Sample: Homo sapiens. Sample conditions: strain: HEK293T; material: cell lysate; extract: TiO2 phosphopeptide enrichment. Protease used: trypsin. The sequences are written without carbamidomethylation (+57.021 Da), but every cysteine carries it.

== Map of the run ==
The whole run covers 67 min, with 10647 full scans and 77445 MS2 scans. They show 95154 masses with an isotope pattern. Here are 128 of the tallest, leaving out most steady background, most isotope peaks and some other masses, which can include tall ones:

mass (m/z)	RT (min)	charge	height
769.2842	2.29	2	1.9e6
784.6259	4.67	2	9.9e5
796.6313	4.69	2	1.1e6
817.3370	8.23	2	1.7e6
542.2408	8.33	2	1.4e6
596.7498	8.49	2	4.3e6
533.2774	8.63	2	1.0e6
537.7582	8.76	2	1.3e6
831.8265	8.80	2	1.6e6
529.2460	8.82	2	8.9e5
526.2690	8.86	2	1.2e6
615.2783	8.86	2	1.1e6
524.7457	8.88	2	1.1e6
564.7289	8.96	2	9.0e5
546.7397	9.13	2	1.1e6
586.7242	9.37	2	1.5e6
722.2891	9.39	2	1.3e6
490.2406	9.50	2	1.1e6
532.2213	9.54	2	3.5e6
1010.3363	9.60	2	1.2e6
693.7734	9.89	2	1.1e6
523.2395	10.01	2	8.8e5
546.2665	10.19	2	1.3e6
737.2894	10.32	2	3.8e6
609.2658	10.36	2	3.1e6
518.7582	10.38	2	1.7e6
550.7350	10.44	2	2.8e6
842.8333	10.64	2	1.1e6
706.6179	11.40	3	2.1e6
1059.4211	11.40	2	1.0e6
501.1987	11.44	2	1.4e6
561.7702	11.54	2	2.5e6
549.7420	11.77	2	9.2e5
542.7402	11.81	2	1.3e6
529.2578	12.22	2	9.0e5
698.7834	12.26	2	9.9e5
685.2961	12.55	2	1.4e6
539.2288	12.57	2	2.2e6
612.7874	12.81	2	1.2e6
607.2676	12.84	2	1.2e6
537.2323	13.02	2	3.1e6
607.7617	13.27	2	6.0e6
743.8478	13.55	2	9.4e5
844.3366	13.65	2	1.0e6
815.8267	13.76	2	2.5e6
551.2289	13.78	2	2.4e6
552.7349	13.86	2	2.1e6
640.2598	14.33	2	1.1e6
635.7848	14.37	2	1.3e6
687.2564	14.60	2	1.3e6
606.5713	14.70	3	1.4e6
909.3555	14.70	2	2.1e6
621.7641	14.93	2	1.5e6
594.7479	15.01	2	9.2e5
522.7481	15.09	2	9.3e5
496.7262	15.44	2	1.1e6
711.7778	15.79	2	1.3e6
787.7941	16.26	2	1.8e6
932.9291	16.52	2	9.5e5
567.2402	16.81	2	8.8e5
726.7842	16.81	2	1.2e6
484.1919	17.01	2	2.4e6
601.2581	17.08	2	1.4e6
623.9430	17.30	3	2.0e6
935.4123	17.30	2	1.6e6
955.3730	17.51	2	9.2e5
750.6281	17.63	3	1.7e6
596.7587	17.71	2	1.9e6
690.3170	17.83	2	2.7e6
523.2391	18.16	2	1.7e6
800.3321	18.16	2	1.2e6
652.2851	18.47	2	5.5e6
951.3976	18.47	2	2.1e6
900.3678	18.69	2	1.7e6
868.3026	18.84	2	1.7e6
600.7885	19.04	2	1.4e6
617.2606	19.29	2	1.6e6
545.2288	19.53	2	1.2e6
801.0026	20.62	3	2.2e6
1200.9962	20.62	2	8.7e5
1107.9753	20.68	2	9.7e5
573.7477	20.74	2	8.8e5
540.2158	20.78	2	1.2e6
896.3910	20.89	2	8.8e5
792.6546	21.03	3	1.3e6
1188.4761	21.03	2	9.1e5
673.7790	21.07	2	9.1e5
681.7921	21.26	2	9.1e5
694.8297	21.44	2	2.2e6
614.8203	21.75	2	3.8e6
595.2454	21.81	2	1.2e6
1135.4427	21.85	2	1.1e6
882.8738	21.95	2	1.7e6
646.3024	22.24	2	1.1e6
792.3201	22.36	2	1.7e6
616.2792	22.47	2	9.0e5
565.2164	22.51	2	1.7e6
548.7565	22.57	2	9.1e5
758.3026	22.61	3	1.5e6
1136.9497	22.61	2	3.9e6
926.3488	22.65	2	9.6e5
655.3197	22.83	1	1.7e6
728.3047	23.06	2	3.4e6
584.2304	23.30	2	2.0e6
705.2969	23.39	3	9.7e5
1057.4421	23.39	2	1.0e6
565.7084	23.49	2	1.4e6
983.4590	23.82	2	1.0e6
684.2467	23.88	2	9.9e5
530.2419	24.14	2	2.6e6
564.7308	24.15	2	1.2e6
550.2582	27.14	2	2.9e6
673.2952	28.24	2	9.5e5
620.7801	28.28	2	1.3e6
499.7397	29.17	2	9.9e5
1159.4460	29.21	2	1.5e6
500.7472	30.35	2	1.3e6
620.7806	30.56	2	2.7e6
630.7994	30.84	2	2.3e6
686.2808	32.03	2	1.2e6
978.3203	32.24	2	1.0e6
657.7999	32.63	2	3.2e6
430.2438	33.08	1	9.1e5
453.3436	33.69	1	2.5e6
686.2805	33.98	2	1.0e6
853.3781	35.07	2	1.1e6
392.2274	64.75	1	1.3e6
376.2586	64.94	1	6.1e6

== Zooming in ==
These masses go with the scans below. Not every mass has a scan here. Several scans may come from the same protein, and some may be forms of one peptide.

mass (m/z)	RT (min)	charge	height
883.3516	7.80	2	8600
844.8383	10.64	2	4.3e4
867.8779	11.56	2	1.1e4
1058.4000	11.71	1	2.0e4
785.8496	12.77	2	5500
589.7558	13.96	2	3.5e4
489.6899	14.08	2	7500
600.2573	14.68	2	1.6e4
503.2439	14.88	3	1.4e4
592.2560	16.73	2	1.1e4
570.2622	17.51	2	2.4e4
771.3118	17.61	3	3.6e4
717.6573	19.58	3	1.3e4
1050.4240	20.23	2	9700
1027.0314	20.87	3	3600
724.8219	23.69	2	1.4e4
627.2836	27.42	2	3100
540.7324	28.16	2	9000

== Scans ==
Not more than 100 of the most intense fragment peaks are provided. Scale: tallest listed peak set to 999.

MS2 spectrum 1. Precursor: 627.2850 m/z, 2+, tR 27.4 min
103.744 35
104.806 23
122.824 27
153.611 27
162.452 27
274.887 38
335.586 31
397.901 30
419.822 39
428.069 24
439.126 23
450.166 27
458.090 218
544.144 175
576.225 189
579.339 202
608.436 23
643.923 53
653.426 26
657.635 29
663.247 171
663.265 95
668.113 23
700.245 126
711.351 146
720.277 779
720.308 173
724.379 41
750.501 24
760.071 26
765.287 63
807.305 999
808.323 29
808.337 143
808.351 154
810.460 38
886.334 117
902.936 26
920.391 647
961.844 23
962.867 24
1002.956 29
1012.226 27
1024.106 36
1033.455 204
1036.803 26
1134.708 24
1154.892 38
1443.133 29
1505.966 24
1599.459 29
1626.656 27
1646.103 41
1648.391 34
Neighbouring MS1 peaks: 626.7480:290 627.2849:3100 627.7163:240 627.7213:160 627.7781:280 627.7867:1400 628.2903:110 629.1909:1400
Peaks accounted for:
y4: 576.225
y5: 663.247
y6: 720.277
y7: 807.305
y8: 920.391
y9: 1033.455
Proposed peptide: GYLISGSSY(+79.97)AR (confidence 0.98)

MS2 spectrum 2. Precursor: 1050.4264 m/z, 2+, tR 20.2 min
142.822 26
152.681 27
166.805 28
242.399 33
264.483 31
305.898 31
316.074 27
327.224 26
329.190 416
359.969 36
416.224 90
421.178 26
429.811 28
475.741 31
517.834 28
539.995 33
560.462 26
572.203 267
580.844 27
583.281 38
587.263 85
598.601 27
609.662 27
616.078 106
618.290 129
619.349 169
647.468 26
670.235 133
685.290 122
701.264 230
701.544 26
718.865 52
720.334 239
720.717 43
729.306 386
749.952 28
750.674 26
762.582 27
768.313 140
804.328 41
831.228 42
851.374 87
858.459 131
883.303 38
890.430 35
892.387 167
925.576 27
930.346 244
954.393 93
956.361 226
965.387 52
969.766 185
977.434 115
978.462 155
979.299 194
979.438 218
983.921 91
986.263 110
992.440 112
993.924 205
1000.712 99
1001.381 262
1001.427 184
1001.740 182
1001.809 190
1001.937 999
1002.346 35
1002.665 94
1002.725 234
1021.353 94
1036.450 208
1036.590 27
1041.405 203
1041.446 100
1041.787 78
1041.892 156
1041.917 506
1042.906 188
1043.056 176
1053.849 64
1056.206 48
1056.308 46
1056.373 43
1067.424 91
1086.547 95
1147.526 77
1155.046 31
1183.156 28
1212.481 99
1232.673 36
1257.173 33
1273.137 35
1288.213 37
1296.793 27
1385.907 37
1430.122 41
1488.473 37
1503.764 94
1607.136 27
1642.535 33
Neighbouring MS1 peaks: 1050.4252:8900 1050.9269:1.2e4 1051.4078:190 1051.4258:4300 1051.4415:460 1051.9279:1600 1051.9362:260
Peaks accounted for:
y3: 329.190
y4: 416.224
y6: 618.290
b7: 729.306
b8-18: 768.313
y18-18(2+): 956.361
y18(2+): 965.387
y9: 977.434
prec-98(2+): 1001.427
prec-18(2+): 1041.405
prec-17(2+): 1041.917
y11: 1147.526
Proposed peptide: AVAEEDNGS(+79.97)IGEETDSSPGR (confidence 0.90)

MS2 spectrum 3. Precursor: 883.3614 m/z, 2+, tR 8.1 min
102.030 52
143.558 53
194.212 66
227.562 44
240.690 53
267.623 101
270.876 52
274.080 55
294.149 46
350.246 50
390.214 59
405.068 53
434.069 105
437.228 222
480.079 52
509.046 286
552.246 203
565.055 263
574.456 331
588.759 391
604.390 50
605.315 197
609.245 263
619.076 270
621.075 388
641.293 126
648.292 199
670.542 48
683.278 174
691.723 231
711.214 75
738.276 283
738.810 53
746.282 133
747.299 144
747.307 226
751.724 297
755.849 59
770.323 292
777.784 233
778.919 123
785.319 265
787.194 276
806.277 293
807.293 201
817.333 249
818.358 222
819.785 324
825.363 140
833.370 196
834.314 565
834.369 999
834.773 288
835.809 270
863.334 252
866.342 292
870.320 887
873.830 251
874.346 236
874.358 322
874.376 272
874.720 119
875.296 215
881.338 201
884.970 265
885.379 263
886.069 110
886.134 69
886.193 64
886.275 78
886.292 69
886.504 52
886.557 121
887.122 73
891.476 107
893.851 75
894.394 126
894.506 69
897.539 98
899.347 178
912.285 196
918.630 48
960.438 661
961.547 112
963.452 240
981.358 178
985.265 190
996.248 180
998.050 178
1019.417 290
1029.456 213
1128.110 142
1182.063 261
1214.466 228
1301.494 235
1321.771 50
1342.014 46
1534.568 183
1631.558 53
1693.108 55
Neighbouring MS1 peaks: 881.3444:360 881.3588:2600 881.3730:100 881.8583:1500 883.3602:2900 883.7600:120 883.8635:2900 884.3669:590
Peaks accounted for:
b6: 552.246
y6: 648.292
b8: 806.277
prec-98(2+): 834.369
prec-18(2+): 874.358
b9-17: 886.292
y9: 960.438
y10-98: 1029.456
y11: 1214.466
y12: 1301.494
Proposed peptide: HGGVNSSS(+79.97)PNTGNQDSK (confidence 0.80); alternatively HGGVNSS(+79.97)SPNTGNQDSK (confidence 0.05)
Same sequence; the site is what is uncertain.

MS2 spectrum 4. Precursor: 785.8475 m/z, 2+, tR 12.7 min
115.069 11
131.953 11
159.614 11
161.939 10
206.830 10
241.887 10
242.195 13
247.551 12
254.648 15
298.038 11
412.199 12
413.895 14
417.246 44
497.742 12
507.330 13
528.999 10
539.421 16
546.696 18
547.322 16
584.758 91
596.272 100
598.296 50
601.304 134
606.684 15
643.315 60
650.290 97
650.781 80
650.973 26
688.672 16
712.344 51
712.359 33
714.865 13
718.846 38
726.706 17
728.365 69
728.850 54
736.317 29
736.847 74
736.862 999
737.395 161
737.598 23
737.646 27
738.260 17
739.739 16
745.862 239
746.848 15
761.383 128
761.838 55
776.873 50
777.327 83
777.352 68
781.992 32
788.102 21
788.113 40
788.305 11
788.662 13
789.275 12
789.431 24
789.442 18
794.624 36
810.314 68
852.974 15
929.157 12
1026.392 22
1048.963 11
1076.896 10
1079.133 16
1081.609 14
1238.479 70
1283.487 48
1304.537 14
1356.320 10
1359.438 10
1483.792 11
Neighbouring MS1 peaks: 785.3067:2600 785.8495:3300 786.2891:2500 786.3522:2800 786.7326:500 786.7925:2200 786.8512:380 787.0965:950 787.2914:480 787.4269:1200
Peaks accounted for:
y3: 417.246
y10-98(2+): 601.304
b6: 643.315
y10(2+): 650.290
b7-98: 712.344
prec-98(2+): 736.862
y6: 761.383
prec-17(2+): 777.327
b7: 810.314
b9: 1026.392
b11: 1283.487
Proposed peptide: AAETRNS(+79.97)SEQELR (confidence 0.98)

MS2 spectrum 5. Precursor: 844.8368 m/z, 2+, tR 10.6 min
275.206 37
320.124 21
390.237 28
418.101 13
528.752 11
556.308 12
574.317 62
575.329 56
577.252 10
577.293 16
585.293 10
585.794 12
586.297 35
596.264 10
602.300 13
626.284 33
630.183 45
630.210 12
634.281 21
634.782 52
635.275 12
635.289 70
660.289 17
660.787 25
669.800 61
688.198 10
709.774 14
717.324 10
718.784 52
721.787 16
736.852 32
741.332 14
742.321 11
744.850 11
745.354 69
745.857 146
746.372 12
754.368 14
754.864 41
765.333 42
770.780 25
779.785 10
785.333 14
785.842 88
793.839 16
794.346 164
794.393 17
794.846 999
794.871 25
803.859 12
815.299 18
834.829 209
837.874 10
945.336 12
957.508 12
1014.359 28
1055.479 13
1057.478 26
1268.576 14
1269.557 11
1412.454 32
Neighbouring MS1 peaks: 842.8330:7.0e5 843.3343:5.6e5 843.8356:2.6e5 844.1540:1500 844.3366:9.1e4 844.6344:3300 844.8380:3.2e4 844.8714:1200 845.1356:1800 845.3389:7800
Peaks accounted for:
y2: 275.206
Proposed peptide: S(+79.97)RSESETS(+79.97)TM(+15.99)AAKK (confidence 0.10); alternatively S(+79.97)RSESETST(+79.97)M(+15.99)AAKK (confidence 0.05); alternatively SRS(+79.97)ESETS(+79.97)TM(+15.99)AAKK (confidence 0.05); alternatively SRSES(+79.97)ETS(+79.97)TM(+15.99)AAKK (confidence 0.05)
Same sequence; the site is what is uncertain.

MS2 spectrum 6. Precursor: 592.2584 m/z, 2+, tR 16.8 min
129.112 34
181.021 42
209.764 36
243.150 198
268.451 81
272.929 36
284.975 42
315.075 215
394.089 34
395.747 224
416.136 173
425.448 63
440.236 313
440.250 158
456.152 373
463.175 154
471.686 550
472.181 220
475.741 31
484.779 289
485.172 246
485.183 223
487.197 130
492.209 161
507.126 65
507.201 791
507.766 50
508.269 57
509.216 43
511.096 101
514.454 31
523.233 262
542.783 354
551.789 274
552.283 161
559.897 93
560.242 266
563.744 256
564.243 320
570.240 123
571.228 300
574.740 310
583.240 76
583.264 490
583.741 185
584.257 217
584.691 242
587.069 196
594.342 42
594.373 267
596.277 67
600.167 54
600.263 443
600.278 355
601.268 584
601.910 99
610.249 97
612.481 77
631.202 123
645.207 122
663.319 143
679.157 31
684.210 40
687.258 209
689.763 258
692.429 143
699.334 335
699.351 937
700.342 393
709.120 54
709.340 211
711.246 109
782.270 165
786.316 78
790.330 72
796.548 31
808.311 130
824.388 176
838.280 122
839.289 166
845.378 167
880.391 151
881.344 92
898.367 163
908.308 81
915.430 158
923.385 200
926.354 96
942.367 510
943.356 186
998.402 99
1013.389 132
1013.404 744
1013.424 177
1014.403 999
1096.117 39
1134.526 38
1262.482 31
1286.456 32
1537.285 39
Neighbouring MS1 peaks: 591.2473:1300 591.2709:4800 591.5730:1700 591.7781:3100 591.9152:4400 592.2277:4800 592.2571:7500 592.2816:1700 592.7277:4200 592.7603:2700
Peaks accounted for:
Imm-R: 129.112
y3: 440.236
y6-17(2+): 463.175
y6(2+): 471.686
b4: 485.183
y7(2+): 507.201
y8(2+): 563.744
y8(2+) iso1: 564.243
y4-17: 583.240
prec-18(2+): 583.264
prec-17(2+): 583.741
b5: 584.257
y4: 600.263
y5: 699.334
b7: 881.344
y6: 942.367
y7: 1013.404
Proposed peptide: GLAY(+79.97)VCHQR (confidence 0.99)

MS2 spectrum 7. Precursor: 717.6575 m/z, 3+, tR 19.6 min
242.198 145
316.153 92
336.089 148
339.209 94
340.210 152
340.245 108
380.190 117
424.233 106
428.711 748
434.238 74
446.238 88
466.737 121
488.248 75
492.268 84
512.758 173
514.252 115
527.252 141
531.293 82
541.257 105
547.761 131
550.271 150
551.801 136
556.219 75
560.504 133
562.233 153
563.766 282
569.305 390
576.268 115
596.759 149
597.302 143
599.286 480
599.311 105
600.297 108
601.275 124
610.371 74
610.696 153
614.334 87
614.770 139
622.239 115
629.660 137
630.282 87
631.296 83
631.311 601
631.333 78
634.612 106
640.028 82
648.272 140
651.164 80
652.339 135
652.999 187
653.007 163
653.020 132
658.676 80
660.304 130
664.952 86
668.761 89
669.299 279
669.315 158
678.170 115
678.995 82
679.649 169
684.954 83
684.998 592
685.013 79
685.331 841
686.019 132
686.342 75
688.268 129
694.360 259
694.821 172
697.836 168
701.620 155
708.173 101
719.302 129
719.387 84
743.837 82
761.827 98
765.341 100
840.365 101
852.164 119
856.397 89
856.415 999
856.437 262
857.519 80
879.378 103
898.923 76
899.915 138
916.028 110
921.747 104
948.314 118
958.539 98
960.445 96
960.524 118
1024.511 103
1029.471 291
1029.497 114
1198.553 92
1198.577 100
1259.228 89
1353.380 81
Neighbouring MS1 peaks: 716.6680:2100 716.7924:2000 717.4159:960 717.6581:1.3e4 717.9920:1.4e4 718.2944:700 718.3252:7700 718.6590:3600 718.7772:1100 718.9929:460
Peaks accounted for:
b7(2+): 380.190
b8(2+): 428.711
y10(2+): 648.272
y12(2+): 765.341
b15(2+): 840.365
b8: 856.415
Proposed peptide: AMGKAYHPGCFTCVVCHR (confidence 0.60)

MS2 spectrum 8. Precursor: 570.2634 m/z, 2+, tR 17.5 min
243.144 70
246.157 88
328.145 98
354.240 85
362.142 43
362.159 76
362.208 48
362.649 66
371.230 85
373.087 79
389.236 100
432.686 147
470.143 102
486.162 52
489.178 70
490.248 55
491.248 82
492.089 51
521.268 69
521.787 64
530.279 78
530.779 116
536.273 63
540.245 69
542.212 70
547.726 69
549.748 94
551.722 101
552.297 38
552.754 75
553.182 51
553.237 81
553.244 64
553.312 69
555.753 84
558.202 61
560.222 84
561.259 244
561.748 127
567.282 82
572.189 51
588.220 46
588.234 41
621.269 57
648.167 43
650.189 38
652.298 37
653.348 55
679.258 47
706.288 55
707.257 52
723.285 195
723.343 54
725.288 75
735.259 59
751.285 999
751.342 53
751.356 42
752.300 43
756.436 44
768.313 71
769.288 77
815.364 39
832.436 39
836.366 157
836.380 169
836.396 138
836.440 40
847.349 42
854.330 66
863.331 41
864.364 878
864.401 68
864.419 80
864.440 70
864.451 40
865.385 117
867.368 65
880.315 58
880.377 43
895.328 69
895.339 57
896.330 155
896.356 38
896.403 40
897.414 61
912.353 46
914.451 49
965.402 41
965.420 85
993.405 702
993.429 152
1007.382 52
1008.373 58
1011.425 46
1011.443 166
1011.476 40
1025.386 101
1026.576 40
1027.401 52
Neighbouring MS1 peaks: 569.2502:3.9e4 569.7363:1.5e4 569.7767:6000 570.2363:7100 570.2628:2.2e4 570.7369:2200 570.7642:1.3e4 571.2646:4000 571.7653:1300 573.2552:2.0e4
Peaks accounted for:
y3-18: 371.230
y3: 389.236
b6(2+): 432.686
b3-17: 470.143
prec-98(2+): 521.268
y4: 552.297
a4: 560.222
prec-18(2+): 561.259
prec-17(2+): 561.748
b4: 588.220
y5: 653.348
a5: 723.285
b5: 751.285
a6: 836.366
b6-17: 847.349
b6: 864.364
b7: 993.405
Proposed peptide: SRY(+79.97)TYLEK (confidence 0.85)

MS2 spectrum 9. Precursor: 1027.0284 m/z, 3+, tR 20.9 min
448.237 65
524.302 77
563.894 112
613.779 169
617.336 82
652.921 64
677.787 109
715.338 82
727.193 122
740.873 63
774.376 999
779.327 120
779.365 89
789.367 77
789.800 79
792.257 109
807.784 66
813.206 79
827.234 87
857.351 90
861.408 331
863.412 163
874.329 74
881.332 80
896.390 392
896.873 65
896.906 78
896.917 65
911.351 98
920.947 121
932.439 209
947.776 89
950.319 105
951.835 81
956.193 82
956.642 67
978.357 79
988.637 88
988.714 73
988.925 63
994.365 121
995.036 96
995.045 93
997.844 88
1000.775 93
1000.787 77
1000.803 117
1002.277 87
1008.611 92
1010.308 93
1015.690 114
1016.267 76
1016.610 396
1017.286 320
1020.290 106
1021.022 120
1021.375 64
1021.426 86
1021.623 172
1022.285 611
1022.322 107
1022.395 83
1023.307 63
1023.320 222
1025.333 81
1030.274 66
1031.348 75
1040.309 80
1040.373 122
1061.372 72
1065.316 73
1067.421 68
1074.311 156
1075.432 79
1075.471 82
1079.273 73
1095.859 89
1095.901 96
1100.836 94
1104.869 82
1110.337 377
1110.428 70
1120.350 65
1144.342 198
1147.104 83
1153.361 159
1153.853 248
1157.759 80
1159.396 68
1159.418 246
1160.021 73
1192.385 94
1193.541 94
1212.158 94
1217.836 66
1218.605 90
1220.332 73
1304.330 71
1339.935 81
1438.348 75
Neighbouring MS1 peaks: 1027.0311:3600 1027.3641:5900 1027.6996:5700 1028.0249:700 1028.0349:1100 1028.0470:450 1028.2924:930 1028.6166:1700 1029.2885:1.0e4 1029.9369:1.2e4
Peaks accounted for:
b11(2+): 727.193
y7: 774.376
b6: 813.206
b13(2+): 827.234
y16(2+): 857.351
y8: 861.408
y9: 932.439
prec-98(3+): 994.365
b16-18(2+): 1000.787
prec-18(3+): 1021.022
b17-98(2+): 1025.333
b17-18(2+): 1065.316
b17(2+): 1074.311
b18-18(2+): 1100.836
b19-18(2+): 1144.342
b19(2+): 1153.361
b19(2+) iso1: 1153.853
b24-98(2+): 1339.935
Proposed peptide: HDY(+79.97)DDSS(+79.97)EEQSAEDSYEASPGSETQR (confidence 0.55); alternatively HDYDDS(+79.97)S(+79.97)EEQSAEDSYEASPGSETQR (confidence 0.10); alternatively HDY(+79.97)DDSSEEQS(+79.97)AEDSYEASPGSETQR (confidence 0.10); alternatively HDY(+79.97)DDS(+79.97)SEEQSAEDSYEASPGSETQR (confidence 0.05)
Same sequence; the site is what is uncertain.

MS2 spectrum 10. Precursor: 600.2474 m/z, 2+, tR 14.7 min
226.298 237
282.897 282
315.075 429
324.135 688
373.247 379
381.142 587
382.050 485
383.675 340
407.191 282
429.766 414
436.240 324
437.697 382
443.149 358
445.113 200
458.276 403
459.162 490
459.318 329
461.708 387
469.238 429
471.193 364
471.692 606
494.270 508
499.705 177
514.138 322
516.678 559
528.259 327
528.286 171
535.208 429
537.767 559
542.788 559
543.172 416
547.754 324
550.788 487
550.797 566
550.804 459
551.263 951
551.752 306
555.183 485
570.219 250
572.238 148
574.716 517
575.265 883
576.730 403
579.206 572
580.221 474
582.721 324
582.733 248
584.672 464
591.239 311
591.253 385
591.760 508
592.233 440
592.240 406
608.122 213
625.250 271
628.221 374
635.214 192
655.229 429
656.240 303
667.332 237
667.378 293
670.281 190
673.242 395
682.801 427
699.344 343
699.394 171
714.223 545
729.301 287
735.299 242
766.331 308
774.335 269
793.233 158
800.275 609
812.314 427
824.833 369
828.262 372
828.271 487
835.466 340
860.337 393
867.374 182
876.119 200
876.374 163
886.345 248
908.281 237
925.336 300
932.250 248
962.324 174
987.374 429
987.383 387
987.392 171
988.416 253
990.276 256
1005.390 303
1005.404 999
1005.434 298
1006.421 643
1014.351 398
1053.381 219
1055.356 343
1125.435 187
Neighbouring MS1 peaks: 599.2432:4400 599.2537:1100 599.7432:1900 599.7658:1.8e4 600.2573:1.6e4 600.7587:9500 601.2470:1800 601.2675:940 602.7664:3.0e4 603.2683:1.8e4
Peaks accounted for:
b3: 324.135
y4-17: 469.238
b4: 471.193
prec-98(2+): 551.263
prec-18(2+): 591.239
b5: 714.223
y5: 729.301
a6: 800.275
b6: 828.271
y6: 876.374
b7-17: 908.281
b7: 925.336
y7-18: 987.392
y7: 1005.404
b8: 1053.381
y8-17: 1125.435
Proposed peptide: GHEFY(+79.97)NPQK (confidence 0.99)

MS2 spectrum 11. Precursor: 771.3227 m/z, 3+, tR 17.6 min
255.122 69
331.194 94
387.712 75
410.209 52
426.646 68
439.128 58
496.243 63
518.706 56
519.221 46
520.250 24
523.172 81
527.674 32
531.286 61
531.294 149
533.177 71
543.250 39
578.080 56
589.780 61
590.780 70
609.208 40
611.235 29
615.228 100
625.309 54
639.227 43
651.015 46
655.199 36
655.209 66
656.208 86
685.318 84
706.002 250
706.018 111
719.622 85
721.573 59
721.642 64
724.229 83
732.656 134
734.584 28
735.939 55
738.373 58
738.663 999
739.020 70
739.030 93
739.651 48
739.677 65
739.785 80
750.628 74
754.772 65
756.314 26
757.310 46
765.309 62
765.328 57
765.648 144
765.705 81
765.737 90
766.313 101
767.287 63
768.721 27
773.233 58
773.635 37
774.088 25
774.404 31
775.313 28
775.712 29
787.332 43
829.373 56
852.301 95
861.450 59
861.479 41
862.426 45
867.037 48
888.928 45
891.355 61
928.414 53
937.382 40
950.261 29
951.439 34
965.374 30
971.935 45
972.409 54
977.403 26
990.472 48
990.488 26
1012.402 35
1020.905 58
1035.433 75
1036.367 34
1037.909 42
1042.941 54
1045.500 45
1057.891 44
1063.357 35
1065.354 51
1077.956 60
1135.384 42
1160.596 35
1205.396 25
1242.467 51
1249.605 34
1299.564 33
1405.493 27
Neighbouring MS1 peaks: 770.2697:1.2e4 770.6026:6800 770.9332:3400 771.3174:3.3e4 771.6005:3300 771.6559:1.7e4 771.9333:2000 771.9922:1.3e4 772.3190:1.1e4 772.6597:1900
Peaks accounted for:
y7(2+): 387.712
b7-98(2+): 426.646
b9-98(2+): 518.706
b8-18(2+): 523.172
y5: 531.286
y11(2+): 589.780
y12(2+): 625.309
b5: 655.209
b6-98: 724.229
prec-98(3+): 738.663
prec-18(3+): 765.309
prec-17(3+): 765.648
y7: 774.404
y15(2+): 829.373
b7-98: 852.301
y8: 861.450
y17-98(2+): 928.414
b7: 950.261
b8-98: 965.374
y18-98(2+): 971.935
y17(2+): 977.403
y9: 990.488
y18-17(2+): 1012.402
y18(2+): 1020.905
b8: 1063.357
y12: 1249.605
Proposed peptide: RDSS(+79.97)ES(+79.97)QLASTESDKPTTGR (confidence 0.60); alternatively RDS(+79.97)SES(+79.97)QLASTESDKPTTGR (confidence 0.40)
Same sequence; the site is what is uncertain.

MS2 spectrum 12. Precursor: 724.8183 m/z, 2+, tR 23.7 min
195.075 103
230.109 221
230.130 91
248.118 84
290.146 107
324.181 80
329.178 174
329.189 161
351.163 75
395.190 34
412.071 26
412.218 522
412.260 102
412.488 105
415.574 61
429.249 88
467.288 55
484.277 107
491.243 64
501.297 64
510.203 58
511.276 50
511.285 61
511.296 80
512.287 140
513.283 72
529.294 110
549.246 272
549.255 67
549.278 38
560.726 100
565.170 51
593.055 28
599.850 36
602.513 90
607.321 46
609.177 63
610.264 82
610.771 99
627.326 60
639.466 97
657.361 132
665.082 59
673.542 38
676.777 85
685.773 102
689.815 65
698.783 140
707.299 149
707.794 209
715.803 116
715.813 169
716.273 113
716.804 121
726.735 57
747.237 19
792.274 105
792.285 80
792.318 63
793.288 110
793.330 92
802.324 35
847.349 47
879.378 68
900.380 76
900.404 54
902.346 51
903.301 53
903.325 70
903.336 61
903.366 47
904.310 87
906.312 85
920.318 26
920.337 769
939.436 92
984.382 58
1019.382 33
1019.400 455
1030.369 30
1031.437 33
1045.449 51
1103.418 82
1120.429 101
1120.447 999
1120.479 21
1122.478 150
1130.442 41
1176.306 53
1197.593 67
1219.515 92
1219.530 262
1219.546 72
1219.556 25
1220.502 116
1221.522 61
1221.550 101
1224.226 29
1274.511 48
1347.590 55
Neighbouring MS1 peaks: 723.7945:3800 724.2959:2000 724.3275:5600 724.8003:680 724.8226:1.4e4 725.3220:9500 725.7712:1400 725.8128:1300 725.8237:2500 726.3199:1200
Peaks accounted for:
b2: 230.109
y2: 290.146
b3: 329.178
b4-18: 412.218
y7(2+): 510.203
b5-18: 511.285
b5: 529.294
y4: 549.246
y8(2+): 560.726
y9(2+): 610.264
y9(2+) iso1: 610.771
b6: 657.361
prec-18(2+): 715.813
y5: 792.274
b7: 900.380
y6-17: 903.301
y6: 920.337
y7: 1019.400
b8: 1031.437
y8-17: 1103.418
y8: 1120.447
y9: 1219.515
b10: 1274.511
y10: 1347.590
Proposed peptide: TQVTVQY(+79.97)MQDR (confidence 0.99)

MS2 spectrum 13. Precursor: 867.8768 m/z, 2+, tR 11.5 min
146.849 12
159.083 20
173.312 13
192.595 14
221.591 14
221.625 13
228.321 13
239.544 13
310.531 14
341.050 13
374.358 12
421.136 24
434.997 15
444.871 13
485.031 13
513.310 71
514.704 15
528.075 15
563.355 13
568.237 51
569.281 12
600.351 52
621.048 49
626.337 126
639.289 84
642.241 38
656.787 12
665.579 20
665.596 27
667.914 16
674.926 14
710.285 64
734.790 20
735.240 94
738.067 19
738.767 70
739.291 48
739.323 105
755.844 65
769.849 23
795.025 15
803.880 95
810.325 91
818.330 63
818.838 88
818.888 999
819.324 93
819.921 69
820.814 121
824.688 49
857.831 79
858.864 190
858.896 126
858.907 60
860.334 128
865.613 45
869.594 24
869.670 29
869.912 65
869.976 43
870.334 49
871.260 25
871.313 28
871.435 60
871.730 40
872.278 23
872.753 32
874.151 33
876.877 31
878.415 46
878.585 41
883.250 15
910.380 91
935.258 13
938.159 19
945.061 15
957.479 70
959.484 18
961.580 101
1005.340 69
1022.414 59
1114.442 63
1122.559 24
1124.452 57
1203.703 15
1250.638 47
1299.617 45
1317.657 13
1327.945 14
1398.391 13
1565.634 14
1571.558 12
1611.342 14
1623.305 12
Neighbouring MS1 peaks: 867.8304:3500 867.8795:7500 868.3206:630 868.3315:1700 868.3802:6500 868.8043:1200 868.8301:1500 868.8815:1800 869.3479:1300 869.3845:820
Peaks accounted for:
y4: 513.310
y5: 600.351
prec-98(2+): 818.888
prec-18(2+): 858.864
y8: 957.479
y9: 1124.452
Proposed peptide: KEESHS(+79.97)NDQSPQIR (confidence 0.50); alternatively KEES(+79.97)HSNDQSPQIR (confidence 0.35)
Same sequence; the site is what is uncertain.

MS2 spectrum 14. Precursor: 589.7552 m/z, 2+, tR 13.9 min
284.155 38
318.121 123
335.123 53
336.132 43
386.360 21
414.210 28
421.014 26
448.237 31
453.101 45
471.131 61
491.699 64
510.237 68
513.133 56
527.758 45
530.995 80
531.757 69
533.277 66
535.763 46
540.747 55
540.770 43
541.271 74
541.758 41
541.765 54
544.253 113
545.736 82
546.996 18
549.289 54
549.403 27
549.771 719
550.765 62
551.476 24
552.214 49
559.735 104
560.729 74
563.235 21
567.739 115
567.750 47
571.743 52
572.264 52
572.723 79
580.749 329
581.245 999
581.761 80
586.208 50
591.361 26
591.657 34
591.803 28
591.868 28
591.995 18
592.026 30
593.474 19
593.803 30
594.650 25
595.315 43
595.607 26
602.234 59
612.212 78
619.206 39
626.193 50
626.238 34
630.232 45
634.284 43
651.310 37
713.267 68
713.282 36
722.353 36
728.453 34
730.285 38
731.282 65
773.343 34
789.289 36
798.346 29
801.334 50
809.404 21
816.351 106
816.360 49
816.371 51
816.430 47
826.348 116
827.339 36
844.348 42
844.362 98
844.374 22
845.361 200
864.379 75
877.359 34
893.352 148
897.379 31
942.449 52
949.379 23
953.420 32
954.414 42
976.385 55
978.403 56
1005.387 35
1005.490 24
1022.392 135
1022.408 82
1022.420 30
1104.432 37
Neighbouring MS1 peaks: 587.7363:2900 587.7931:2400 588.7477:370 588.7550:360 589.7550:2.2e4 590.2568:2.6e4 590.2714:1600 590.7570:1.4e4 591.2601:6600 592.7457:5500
Peaks accounted for:
y2-17: 318.121
y3: 448.237
prec-98(2+): 540.770
y4: 549.289
prec-18(2+): 580.749
prec-17(2+): 581.245
a4: 602.234
b4: 630.232
b5-18: 713.267
b5: 731.282
a6: 816.371
b6-18: 826.348
b6-17: 827.339
b6: 844.362
y7-17: 1005.387
y7: 1022.408
Proposed peptide: REY(+79.97)TTICR (confidence 0.99)

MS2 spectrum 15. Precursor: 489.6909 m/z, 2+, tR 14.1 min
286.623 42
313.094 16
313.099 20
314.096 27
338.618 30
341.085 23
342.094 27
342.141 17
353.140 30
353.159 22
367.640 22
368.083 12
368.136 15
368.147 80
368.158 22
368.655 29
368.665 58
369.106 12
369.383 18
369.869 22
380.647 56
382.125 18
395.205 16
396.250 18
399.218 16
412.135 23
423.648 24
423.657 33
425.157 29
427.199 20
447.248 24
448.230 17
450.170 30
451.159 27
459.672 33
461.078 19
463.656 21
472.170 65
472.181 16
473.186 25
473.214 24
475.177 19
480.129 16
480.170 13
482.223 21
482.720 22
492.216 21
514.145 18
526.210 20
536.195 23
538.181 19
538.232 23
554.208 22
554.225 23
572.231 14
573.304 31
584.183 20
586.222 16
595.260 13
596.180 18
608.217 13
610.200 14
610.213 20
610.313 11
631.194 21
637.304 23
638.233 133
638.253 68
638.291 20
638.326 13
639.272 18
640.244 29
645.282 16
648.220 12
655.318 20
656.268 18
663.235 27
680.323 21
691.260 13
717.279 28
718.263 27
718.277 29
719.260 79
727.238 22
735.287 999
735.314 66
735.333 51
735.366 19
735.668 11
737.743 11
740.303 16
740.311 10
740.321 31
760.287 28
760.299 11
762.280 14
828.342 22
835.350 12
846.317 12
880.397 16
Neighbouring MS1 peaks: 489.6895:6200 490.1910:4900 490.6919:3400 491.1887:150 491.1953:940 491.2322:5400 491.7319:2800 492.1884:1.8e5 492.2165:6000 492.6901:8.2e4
Peaks accounted for:
y5(2+): 368.147
y6-17(2+): 423.657
y3: 475.177
y4: 638.233
y5-17: 718.263
y5: 735.287
y6-17: 846.317
Proposed peptide: DQPYGRY(+79.97) (confidence 0.55); alternatively DQPY(+79.97)GRY (confidence 0.35)
Same sequence; the site is what is uncertain.

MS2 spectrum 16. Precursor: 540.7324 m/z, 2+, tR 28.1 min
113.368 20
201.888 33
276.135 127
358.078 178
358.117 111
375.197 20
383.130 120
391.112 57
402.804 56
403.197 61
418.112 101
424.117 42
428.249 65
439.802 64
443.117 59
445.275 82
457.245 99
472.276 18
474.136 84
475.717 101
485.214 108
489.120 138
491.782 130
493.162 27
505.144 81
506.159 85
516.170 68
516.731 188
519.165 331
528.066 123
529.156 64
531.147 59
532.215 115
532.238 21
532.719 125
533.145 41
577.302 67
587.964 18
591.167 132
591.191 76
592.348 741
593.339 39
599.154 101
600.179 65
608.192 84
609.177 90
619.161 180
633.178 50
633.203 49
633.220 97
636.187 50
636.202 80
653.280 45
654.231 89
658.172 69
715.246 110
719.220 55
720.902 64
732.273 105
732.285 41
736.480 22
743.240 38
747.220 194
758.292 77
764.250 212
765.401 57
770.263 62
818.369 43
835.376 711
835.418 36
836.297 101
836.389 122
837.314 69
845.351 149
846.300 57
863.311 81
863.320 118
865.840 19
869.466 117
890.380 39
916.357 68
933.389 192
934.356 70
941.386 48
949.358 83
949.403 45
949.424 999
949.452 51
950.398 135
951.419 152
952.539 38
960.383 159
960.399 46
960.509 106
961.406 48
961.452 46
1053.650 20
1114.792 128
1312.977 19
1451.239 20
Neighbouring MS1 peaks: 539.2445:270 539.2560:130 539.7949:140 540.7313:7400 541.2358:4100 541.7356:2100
Peaks accounted for:
y4-17: 428.249
y4: 445.275
b3: 489.120
int(Y(+79.97)FQ): 519.165
prec-17(2+): 532.215
prec-17(2+) iso1: 532.719
y5: 592.348
a4: 608.192
b4-17: 619.161
b4: 636.187
b5-17: 747.220
b5: 764.250
y6: 835.376
b6-17: 846.300
b6: 863.320
b7-18: 916.357
b7: 934.356
y7: 949.424
Proposed peptide: MNY(+79.97)FQVAK (confidence 0.99)

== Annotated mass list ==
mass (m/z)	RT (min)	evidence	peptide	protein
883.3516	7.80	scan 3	HGGVNSSS(+79.97)PNTGNQDSK (site uncertain)	ATAT1
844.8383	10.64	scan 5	S(+79.97)RSESETS(+79.97)TM(+15.99)AAKK (only a guess)	ARK2N, if the peptide is right
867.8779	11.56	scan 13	KEESHS(+79.97)NDQSPQIR (site uncertain)	EML4
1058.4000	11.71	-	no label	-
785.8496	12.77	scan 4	AAETRNS(+79.97)SEQELR	SH3GLB1
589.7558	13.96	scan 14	REY(+79.97)TTICR	PRKRA
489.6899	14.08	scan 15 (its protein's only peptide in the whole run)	DQPYGRY(+79.97) (site uncertain)	KHDRBS3 (rests on one peptide)
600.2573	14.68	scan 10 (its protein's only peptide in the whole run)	GHEFY(+79.97)NPQK	RAE1 (rests on one peptide)
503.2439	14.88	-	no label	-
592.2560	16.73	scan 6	GLAY(+79.97)VCHQR	QARS1
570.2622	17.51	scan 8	SRY(+79.97)TYLEK	USP7
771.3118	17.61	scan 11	RDSS(+79.97)ES(+79.97)QLASTESDKPTTGR (site uncertain)	ARK2N
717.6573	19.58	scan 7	AMGKAYHPGCFTCVVCHR (uncertain)	TRIP6, if the peptide is right
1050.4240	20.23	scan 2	AVAEEDNGS(+79.97)IGEETDSSPGR	STIM1
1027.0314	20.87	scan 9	HDY(+79.97)DDSS(+79.97)EEQSAEDSYEASPGSETQR (uncertain)	RBM10, if the peptide is right
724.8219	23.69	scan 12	TQVTVQY(+79.97)MQDR	MAT2A
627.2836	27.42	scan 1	GYLISGSSY(+79.97)AR	CAND1
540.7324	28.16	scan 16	MNY(+79.97)FQVAK	USP7

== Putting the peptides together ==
- Scans 8 and 16: 2 peptides of Ubiquitin carboxyl-terminal hydrolase 7 (USP7, Q93009). These scans cover residues 817-824 and 1089-1096 of its 1102 residues.